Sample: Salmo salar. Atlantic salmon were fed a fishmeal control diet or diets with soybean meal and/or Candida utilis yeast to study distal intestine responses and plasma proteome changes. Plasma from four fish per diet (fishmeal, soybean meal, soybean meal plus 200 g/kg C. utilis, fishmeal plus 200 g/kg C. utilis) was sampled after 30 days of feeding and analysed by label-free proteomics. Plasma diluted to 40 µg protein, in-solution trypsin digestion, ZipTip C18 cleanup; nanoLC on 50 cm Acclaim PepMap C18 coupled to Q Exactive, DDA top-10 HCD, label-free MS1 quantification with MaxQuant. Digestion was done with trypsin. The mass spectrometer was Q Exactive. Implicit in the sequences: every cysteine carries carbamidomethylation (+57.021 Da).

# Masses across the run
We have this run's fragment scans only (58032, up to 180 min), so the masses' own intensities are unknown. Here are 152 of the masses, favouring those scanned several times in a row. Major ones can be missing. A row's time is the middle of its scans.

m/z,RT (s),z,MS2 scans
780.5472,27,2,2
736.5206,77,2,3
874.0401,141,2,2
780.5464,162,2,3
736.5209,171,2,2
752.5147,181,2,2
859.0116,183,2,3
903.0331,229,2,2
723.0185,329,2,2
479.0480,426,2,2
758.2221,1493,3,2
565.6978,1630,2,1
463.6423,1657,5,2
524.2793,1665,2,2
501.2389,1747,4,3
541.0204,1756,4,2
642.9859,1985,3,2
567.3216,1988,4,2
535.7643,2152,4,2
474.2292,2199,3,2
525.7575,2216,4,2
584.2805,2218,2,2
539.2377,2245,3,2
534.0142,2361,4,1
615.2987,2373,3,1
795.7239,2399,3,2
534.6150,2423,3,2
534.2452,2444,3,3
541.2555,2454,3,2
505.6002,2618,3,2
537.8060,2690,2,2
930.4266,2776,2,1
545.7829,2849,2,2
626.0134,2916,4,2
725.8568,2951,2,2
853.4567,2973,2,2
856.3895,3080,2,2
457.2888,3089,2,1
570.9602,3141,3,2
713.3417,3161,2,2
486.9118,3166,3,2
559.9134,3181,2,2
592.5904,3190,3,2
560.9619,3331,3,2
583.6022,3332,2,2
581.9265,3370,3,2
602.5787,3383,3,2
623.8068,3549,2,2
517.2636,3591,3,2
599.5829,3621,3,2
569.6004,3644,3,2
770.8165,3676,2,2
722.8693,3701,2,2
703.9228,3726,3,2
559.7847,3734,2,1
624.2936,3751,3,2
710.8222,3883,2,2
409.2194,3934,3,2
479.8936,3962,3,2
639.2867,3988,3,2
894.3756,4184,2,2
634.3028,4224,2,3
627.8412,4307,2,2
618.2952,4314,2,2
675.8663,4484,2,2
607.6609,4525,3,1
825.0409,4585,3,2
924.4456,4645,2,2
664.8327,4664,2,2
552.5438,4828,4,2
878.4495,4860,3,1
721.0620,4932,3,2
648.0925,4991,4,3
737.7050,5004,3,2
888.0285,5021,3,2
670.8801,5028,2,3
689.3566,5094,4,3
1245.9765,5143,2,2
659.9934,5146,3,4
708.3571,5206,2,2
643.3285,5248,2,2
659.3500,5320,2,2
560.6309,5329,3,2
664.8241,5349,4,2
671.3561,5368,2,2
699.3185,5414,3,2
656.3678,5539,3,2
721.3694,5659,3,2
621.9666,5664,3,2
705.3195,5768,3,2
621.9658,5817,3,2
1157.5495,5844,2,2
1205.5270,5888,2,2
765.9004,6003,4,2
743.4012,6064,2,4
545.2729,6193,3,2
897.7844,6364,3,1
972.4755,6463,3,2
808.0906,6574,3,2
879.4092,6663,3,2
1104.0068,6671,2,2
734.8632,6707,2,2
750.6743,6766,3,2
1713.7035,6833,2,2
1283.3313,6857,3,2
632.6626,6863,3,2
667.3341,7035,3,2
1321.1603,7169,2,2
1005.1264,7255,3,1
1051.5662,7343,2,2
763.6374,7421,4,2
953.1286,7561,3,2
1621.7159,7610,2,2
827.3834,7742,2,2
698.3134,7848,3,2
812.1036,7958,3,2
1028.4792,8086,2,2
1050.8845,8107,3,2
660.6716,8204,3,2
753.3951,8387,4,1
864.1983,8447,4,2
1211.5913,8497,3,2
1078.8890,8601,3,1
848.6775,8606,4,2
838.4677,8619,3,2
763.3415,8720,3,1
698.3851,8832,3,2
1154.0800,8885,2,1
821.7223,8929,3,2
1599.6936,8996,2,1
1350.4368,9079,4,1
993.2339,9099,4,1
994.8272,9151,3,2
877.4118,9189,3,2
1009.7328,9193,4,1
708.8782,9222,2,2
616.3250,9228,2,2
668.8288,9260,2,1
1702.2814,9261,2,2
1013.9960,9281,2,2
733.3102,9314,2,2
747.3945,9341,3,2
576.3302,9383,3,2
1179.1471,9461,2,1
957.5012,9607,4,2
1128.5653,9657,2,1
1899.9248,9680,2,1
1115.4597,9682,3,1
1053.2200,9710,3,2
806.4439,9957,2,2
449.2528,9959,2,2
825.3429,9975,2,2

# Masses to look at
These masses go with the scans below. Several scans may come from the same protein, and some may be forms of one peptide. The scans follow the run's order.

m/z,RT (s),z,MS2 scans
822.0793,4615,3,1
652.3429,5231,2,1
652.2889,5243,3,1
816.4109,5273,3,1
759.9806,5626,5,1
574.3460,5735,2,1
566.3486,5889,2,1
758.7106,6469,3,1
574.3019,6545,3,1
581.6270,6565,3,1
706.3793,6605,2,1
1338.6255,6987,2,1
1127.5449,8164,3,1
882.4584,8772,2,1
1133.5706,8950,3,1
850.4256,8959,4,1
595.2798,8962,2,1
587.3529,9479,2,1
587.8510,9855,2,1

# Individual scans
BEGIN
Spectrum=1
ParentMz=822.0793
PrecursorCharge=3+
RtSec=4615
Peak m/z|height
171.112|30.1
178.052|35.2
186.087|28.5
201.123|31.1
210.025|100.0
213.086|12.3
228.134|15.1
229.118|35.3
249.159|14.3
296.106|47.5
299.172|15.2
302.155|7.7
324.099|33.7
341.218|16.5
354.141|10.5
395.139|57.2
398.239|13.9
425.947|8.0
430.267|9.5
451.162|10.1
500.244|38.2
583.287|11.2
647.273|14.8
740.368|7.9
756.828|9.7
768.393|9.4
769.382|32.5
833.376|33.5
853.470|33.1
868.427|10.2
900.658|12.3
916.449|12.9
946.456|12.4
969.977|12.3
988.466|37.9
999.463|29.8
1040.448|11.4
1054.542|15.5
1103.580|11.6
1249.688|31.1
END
Peptide candidates: {"AVQNLDDIKNAYTALSVM[Oxidation]HSEK with an M+1 precursor": "85%"}
Matched peaks: 171.112: b2; 299.172: b3; 500.244: y4; 583.287: b11-17^2; 647.273: y5; 769.382: y7-64; 833.376: y7; 946.456: y8; 1054.542: y10-64

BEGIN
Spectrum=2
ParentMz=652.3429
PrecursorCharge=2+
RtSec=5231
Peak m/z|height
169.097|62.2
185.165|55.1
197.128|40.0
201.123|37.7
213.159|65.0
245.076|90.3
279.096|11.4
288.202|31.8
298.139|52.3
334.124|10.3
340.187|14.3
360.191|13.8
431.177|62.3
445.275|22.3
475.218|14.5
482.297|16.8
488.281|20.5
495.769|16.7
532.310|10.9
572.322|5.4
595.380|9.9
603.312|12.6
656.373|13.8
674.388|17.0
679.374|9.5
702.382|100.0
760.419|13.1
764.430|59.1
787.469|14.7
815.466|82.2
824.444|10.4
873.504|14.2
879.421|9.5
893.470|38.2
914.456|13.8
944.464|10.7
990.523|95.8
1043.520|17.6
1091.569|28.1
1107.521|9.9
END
Peptide candidates: {"APDFLSTFHIR": "35%", "APDFLSTFHLR": "35%"}
I/L variants: identical fragment masses.
Matched peaks, assuming the first: 169.097: b2; 288.202: y2; 572.322: y4; 760.419: y6; 873.504: y7; 879.421: b8

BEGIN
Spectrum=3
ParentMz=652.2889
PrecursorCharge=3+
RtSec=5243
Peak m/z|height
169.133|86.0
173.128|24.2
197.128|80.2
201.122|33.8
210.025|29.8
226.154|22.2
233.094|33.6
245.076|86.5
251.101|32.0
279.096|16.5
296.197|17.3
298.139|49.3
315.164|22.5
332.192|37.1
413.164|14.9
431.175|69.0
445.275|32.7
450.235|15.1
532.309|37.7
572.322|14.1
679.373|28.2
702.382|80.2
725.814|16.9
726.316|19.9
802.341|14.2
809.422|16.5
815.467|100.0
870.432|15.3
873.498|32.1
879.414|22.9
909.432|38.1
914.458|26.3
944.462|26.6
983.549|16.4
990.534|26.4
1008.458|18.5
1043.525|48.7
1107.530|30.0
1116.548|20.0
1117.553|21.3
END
Peptide candidates: {"MEDKFYTMDDFSLNAK": "90%"}
Matched peaks: 201.122: y2-17; 233.094: a2; 315.164: y3-17; 332.192: y3; 445.275: y4; 532.309: y5; 679.373: y6; 726.316: y12^2; 909.432: y8

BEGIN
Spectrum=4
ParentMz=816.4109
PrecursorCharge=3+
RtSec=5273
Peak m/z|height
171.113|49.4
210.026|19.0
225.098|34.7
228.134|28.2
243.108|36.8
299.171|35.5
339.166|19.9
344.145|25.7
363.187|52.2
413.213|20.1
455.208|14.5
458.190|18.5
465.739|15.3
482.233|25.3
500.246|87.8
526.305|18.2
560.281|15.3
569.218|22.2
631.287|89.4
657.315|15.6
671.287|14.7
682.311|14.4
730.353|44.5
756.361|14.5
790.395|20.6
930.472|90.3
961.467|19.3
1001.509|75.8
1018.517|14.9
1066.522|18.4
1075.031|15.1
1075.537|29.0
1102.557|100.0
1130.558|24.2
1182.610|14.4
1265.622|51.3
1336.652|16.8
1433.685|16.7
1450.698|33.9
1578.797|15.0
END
Peptide candidates: {"AVQNLDDIKNAYTALSVMHSEK": "99%"}
Matched peaks: 171.113: b2; 225.098: int. HS; 228.134: int. VQ; 243.108: int. QN; 299.171: b3; 344.145: int. LDD; 363.187: y3; 413.213: b4; 455.208: int. SVMH; 458.190: int. NLDD; 465.739: y8^2; 482.233: y4-18; 500.246: y4; 631.287: y5; 730.353: y6; 930.472: y8; 961.467: y17^2; 1001.509: y9; 1066.522: y19-17^2; 1075.031: y19^2; 1075.537: y19^2 isotope; 1102.557: y10; 1130.558: y20-17^2; 1182.610: b11; 1265.622: y11; 1336.652: y12; 1433.685: y13-17; 1450.698: y13; 1578.797: y14

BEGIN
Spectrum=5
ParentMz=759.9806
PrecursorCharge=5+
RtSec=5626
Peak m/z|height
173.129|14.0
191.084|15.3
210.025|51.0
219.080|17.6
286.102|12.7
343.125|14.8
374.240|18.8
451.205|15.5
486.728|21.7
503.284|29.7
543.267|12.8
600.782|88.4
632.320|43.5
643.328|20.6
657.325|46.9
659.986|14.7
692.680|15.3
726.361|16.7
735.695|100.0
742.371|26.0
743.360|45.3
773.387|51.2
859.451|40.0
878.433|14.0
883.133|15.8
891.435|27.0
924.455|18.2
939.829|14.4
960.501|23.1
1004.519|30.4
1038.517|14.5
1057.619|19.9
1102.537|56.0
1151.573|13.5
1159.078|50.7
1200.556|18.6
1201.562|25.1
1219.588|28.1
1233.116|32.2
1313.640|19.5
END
Peptide candidates: {"MSLHSHAHALDLPTGAAHQVELFLGSDTVQEENIK": "90%"}
Matched peaks: 191.084: a2; 219.080: b2; 374.240: y3; 451.205: b8^2; 486.728: b9^2; 503.284: y4; 543.267: b10^2; 600.782: b11^2; 632.320: y5; 657.325: b12^2; 742.371: y6-18; 743.360: y6-17; 859.451: y7; 924.455: b18^2; 960.501: y8; 1102.537: b21^2; 1159.078: b22^2; 1200.556: b11; 1201.562: y11-18; 1219.588: y11; 1233.116: y23-18^2; 1313.640: b12

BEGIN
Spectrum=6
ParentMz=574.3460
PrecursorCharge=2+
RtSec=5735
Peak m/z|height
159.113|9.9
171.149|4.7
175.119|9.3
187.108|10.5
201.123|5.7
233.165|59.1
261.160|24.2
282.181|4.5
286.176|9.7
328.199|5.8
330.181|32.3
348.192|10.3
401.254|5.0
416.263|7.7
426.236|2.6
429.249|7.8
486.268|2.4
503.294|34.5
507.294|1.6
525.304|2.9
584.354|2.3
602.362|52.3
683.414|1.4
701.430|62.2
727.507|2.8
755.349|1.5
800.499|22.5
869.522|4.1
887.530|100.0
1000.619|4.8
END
Peptide candidates: {"FLSVVVSALGR": "99%"}
Matched peaks: 159.113: int. SV-28; 175.119: y1; 187.108: int. SV; 201.123: int. LS; 233.165: a2; 261.160: b2; 286.176: int. SVV; 328.199: y3-17; 330.181: b3-18; 348.192: b3; 416.263: y4; 429.249: b4-18; 486.268: y5-17; 503.294: y5; 584.354: y6-18; 602.362: y6; 683.414: y7-18; 701.430: y7; 800.499: y8; 869.522: y9-18; 887.530: y9; 1000.619: y10

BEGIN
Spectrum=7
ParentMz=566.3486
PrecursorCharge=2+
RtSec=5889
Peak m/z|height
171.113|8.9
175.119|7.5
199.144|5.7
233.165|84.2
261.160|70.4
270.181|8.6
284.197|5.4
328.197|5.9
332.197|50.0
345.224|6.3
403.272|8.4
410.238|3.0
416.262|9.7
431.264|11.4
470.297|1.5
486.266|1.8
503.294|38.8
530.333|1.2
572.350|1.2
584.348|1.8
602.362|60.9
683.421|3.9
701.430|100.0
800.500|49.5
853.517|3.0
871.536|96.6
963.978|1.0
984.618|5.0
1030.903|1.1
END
Peptide candidates: {"FLAVVVSALGR": "99%"}
Matched peaks: 171.113: int. AV; 175.119: y1; 199.144: int. VV; 233.165: a2; 261.160: b2; 270.181: int. AVV; 284.197: int. LAV; 328.197: y3-17; 332.197: b3; 345.224: y3; 403.272: a4; 416.262: y4; 431.264: b4; 486.266: y5-17; 503.294: y5; 530.333: b5; 584.348: y6-18; 602.362: y6; 683.421: y7-18; 701.430: y7; 800.500: y8; 853.517: y9-18; 871.536: y9; 984.618: y10

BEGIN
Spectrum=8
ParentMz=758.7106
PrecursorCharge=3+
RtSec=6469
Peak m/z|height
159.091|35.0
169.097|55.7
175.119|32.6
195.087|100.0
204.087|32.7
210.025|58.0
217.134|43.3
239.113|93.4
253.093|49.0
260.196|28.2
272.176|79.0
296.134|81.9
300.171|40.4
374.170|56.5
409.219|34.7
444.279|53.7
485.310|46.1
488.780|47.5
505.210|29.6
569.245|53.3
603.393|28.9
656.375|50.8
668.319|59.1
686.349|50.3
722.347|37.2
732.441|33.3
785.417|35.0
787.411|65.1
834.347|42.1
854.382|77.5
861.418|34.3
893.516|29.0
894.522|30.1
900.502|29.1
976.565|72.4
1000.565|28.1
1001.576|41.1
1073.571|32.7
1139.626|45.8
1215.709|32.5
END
Peptide candidates: {"[Carbamyl]-HFSTFGNLSTPAAIMGNPAVAK": "35%"}
Matched peaks: 485.310: y5; 656.375: y7; 787.411: y8; 834.347: b7; 900.502: y9; 1139.626: y12

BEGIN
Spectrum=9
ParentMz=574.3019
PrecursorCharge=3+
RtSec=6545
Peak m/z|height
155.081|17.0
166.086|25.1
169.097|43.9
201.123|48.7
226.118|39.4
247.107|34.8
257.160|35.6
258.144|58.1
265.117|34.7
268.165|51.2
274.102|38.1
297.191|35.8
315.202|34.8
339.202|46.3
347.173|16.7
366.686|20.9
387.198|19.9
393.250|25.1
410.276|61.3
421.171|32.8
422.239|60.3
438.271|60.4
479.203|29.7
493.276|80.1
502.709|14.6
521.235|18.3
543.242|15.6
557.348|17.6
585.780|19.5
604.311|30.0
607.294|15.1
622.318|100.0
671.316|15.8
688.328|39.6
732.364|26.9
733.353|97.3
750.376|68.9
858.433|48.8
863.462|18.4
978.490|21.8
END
Peptide candidates: {"LGPAVFSADIQEAFQK": "99%"}
Matched peaks: 155.081: int. GP; 169.097: int. PA; 226.118: int. GPA; 257.160: y2-18; 258.144: y2-17; 268.165: b3; 274.102: int. SAD; 339.202: b4; 347.173: int. AFQ; 366.686: y6-18^2; 410.276: a5; 421.171: int. FSAD; 422.239: y3; 438.271: b5; 493.276: y4; 604.311: y5-18; 622.318: y5; 732.364: y6-18; 733.353: y6-17; 750.376: y6; 858.433: b9; 863.462: y7; 978.490: y8

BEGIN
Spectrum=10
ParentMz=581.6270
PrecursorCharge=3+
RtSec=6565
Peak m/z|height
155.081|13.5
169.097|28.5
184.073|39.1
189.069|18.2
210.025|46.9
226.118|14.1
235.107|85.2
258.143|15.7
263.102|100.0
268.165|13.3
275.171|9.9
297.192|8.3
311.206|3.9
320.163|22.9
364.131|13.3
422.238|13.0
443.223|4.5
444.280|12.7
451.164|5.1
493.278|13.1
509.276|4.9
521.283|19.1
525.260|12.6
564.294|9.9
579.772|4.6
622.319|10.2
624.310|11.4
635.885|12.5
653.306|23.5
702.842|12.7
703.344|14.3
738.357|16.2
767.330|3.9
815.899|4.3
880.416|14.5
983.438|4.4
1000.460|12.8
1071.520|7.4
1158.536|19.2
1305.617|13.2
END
Relative to scan 9, this peptide measures about 21.98 Da heavier. Recurring here: that scan's b3, y3 and y4. Moved by the same mass: scan 9's y8 to 1000.460.
Peptide candidates: {"LGPAVFSADIQEAFQK plus a sodium ion in place of a proton (+21.982 Da), site not determined": "90%"}
Matched peaks: 226.118: int. GPA; 258.143: y2-17; 268.165: b3; 275.171: y2; 422.238: y3; 443.223: y7^2; 493.278: y4; 579.772: y10^2; 653.306: y11^2; 702.842: y12^2; 703.344: y12^2 isotope; 738.357: y13^2; 983.438: y8-17; 1000.460: y8; 1158.536: y10; 1305.617: y11

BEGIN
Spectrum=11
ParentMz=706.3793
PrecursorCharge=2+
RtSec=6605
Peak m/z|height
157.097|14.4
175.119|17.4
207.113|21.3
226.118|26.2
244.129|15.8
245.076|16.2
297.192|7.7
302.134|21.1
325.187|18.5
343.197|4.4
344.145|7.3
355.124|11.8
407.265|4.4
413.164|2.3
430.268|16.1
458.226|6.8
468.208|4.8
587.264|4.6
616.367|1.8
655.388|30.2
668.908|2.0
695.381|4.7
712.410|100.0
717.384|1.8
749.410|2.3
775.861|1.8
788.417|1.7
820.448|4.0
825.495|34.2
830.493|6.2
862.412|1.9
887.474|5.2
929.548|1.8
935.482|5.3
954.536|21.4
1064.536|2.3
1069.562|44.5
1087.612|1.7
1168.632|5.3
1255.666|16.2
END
Peptide candidates: {"[Carbamyl]-ISVDEIGPQALAR": "85%"}
Matched peaks: 157.097: b1; 175.119: y1; 226.118: b2-18; 244.129: b2; 245.076: int. DE; 302.134: int. SVD; 325.187: b3-18; 343.197: b3; 344.145: int. VDE; 458.226: b4; 587.264: b5; 655.388: y6; 695.381: y7-17; 712.410: y7; 825.495: y8; 954.536: y9; 1069.562: y10; 1168.632: y11; 1255.666: y12

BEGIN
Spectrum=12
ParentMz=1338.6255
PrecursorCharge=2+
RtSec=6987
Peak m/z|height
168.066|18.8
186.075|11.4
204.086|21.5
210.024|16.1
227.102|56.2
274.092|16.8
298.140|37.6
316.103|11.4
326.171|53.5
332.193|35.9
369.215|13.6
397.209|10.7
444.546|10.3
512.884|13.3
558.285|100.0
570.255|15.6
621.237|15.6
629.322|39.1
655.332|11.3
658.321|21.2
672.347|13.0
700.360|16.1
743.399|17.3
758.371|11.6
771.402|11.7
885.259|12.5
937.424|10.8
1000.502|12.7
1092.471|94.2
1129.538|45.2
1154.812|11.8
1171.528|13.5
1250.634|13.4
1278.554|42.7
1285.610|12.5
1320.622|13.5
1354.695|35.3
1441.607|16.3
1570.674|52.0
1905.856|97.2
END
Peptide candidates: {"APEVFNLPSFCEGVELEEAPEGQK": "90%"}
Matched peaks: 227.102: int. PE; 298.140: b3; 326.171: int. PEV; 332.193: y3; 369.215: a4; 397.209: b4; 558.285: y5; 621.237: int. PSFCE; 629.322: y6; 658.321: b6; 758.371: y7; 771.402: b7; 1000.502: y9; 1129.538: y10; 1285.610: y12; 1905.856: y17

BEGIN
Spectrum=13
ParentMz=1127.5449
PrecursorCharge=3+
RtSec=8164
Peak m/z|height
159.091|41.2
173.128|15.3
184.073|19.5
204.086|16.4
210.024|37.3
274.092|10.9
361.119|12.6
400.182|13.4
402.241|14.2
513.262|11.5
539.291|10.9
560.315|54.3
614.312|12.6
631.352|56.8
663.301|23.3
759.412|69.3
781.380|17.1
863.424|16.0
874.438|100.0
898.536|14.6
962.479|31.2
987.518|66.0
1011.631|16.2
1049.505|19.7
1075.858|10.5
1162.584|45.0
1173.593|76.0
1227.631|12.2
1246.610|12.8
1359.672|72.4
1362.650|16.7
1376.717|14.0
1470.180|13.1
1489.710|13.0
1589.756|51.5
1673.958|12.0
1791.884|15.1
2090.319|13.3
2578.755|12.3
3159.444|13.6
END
Peptide candidates: {"SIGPEEHIWLGINDMVTEGEWLDQAGTNLR": "90%"}
Matched peaks: 159.091: imm. W; 173.128: a2; 361.119: int. NDM; 400.182: int. GIND; 402.241: y3; 560.315: y5; 631.352: y6; 759.412: y7; 781.380: b14^2; 863.424: b8; 874.438: y8; 987.518: y9; 1049.505: b9; 1162.584: b10; 1173.593: y10; 1359.672: y12; 1589.756: y14; 1791.884: b16

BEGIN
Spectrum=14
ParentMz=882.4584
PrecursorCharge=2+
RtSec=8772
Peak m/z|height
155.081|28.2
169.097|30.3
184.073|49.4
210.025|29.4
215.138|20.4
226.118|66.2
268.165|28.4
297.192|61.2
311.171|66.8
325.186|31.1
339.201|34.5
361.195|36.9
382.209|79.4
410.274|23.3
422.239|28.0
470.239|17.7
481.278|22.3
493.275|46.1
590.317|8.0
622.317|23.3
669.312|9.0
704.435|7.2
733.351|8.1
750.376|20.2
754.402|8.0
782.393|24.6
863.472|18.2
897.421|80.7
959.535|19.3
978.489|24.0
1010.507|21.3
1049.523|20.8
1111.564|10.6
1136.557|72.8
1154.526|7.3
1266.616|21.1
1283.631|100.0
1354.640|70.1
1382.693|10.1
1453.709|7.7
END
Compared with scan 9, this peptide measures about 43.02 Da heavier. The peaks in common include that scan's y3, y4, y5, y6 and y8. Shifted by that mass: that scan's b5 to 481.278.
Peptide candidates: {"[Carbamyl]-LGPAVFSADIQEAFQK": "85%"}
Matched peaks: 155.081: int. GP; 169.097: int. PA; 226.118: int. GPA; 268.165: int. PAV; 311.171: b3; 325.186: int. GPAV; 382.209: b4; 422.239: y3; 481.278: b5; 493.275: y4; 622.317: y5; 733.351: y6-17; 750.376: y6; 978.489: y8; 1049.523: y9; 1136.557: y10; 1283.631: y11; 1382.693: y12

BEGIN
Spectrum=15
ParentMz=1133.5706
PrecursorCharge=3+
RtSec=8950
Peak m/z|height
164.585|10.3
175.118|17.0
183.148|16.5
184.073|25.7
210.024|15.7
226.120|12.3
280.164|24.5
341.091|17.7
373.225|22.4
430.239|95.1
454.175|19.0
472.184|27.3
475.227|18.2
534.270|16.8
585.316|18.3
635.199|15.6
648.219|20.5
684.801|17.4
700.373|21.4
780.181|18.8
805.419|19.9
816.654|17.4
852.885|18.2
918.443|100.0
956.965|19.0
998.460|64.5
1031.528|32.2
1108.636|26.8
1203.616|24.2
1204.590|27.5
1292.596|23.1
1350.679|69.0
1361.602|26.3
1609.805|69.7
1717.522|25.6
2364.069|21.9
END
Peptide candidates: {"IAGYHDNNIFFSPLSISTAFATLSMAAQGPTR": "90%"}
Matched peaks: 175.118: y1; 373.225: y3; 430.239: y4; 700.373: y7; 918.443: y9; 998.460: b9; 1031.528: y10; 1203.616: y12; 1292.596: b11; 1350.679: y13; 1361.602: b12-18; 1609.805: y16

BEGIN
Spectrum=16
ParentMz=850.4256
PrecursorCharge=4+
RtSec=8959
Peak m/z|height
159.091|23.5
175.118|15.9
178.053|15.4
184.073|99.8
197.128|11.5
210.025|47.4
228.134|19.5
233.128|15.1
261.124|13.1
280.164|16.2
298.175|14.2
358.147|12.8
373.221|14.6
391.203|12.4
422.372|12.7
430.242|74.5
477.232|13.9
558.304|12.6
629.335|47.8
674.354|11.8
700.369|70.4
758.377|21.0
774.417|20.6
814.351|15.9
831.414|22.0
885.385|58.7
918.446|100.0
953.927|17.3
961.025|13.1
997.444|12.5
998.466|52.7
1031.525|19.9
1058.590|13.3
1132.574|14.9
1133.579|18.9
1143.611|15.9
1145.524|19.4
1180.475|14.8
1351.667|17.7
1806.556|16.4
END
Same neutral mass as scan 15, at another charge and at about the same time. Recurring here: scan 15's b9, y1, y3, y4, y7, y9 and y10.
Peptide candidates: {"IAGYHDNNIFFSPLSISTAFATLSMAAQGPTR": "90%"}
Matched peaks: 175.118: y1; 228.134: int. NI; 280.164: int. SPL-18; 298.175: int. SPL; 358.147: int. GYH; 373.221: y3; 430.242: y4; 558.304: y5; 629.335: y6; 700.369: y7; 831.414: y8; 885.385: b8; 918.446: y9; 998.466: b9; 1031.525: y10; 1132.574: y11; 1133.579: y11 isotope; 1145.524: b10

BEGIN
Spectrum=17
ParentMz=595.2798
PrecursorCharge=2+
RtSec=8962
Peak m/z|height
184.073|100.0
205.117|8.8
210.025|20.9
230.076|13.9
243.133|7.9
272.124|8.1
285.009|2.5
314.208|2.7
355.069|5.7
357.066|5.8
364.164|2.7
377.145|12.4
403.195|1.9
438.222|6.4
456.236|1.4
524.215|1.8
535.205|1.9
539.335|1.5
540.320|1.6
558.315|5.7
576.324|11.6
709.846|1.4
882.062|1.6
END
Peptide candidates: {"NDFFSLFNSV": "90%"}
Matched peaks: 205.117: y2; 230.076: b2; 377.145: b3; 524.215: b4

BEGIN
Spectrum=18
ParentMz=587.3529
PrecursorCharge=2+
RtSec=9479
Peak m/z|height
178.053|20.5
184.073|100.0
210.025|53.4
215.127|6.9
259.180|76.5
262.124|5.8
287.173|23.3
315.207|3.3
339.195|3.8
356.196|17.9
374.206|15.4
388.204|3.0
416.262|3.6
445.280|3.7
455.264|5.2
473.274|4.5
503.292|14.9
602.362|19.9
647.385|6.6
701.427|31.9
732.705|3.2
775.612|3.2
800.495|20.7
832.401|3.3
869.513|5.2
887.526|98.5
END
Relative to scan 6, this peptide measures about 26.01 Da heavier. Recurring here: scan 6's y4, y5, y6, y7, y8 and y9. Moved by the same mass: scan 6's b2 to 287.173, b3 to 374.206.
Peptide candidates: {"[Delta:H(2)C(2)]-FLSVVVSALGR": "75%"}
Matched peaks: 259.180: a2; 287.173: b2; 356.196: b3-18; 374.206: b3; 416.262: y4; 445.280: a4; 455.264: b4-18; 473.274: b4; 503.292: y5; 602.362: y6; 701.427: y7; 800.495: y8; 869.513: y9-18; 887.526: y9

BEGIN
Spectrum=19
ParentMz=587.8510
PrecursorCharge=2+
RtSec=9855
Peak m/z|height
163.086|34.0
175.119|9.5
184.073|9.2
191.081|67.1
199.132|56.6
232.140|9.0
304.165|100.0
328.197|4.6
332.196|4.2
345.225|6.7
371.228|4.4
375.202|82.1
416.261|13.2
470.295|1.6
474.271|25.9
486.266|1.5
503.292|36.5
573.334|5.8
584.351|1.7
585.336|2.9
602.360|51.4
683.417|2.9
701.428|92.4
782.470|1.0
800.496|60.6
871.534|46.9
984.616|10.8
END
Compared with scan 7, the neutral mass is about 43.00 Da heavier. Shared peaks include scan 7's y3, y4, y5, y6, y7, y8, y9 and y10. Moved by the same mass: that scan's b2 to 304.165, b3 to 375.202, b4 to 474.271, b5 to 573.334.
Peptide candidates: {"[Carbamyl]-FLAVVVSALGR": "90%"}
Matched peaks: 163.086: a1; 175.119: y1; 191.081: b1; 232.140: y2; 304.165: b2; 328.197: y3-17; 345.225: y3; 371.228: int. VSAL; 375.202: b3; 416.261: y4; 474.271: b4; 486.266: y5-17; 503.292: y5; 573.334: b5; 584.351: y6-18; 585.336: y6-17; 602.360: y6; 683.417: y7-18; 701.428: y7; 800.496: y8; 871.534: y9; 984.616: y10

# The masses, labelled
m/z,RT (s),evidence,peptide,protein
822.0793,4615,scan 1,AVQNLDDIKNAYTALSVM[Oxidation]HSEK with an M+1 precursor,hbb (or a close relative)
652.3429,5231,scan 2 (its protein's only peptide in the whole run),APDFLSTFHIR (only a guess),"cib3, if the peptide is right (rests on one peptide)"
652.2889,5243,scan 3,MEDKFYTMDDFSLNAK,Protein Z-dependent protease inhibitor isoform X1 (A0A1S3QUH2)
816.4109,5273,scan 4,AVQNLDDIKNAYTALSVMHSEK,hbb (or a close relative)
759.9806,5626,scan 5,MSLHSHAHALDLPTGAAHQVELFLGSDTVQEENIK,EPD1
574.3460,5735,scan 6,FLSVVVSALGR,a variant or close relative of hbb
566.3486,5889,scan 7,FLAVVVSALGR,hbb (or a close relative)
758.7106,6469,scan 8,[Carbamyl]-HFSTFGNLSTPAAIMGNPAVAK (only a guess),"hbb (or a close relative), if the peptide is right"
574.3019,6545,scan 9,LGPAVFSADIQEAFQK,a variant or close relative of hbb
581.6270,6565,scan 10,"LGPAVFSADIQEAFQK plus a sodium ion in place of a proton (+21.982 Da), site not determined",a variant or close relative of hbb
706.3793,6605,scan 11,[Carbamyl]-ISVDEIGPQALAR,hbb (or a close relative)
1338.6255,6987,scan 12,APEVFNLPSFCEGVELEEAPEGQK,EPD1
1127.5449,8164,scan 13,SIGPEEHIWLGINDMVTEGEWLDQAGTNLR,TETN
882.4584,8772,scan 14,[Carbamyl]-LGPAVFSADIQEAFQK,a variant or close relative of hbb
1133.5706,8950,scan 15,IAGYHDNNIFFSPLSISTAFATLSMAAQGPTR,Protein Z-dependent protease inhibitor isoform X1 (A0A1S3QUH2)
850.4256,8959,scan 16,IAGYHDNNIFFSPLSISTAFATLSMAAQGPTR,Protein Z-dependent protease inhibitor isoform X1 (A0A1S3QUH2)
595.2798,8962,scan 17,NDFFSLFNSV,EPD1
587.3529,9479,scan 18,[Delta:H(2)C(2)]-FLSVVVSALGR (uncertain),"a variant or close relative of hbb, if the peptide is right"
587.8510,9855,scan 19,[Carbamyl]-FLAVVVSALGR,hbb (or a close relative)

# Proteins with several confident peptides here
- Scans 1, 4, 6, 7, 9, 10, 11, 14 and 19: 5 peptides of Hemoglobin subunit beta (hbb, Q91473) or of its close relatives. Scans 8 and 18 may belong here too.
- Scans 3, 15 and 16: 2 peptides of Protein Z-dependent protease inhibitor isoform X1 (LOC106596263, A0A1S3QUH2). These scans cover residues 48-79 and 231-246 of its 405 residues.
- Scans 5, 12 and 17: 3 peptides of Ependymin-1 (EPD1, B5X8W5). These scans cover residues 103-137 and 188-221 of its 221 residues.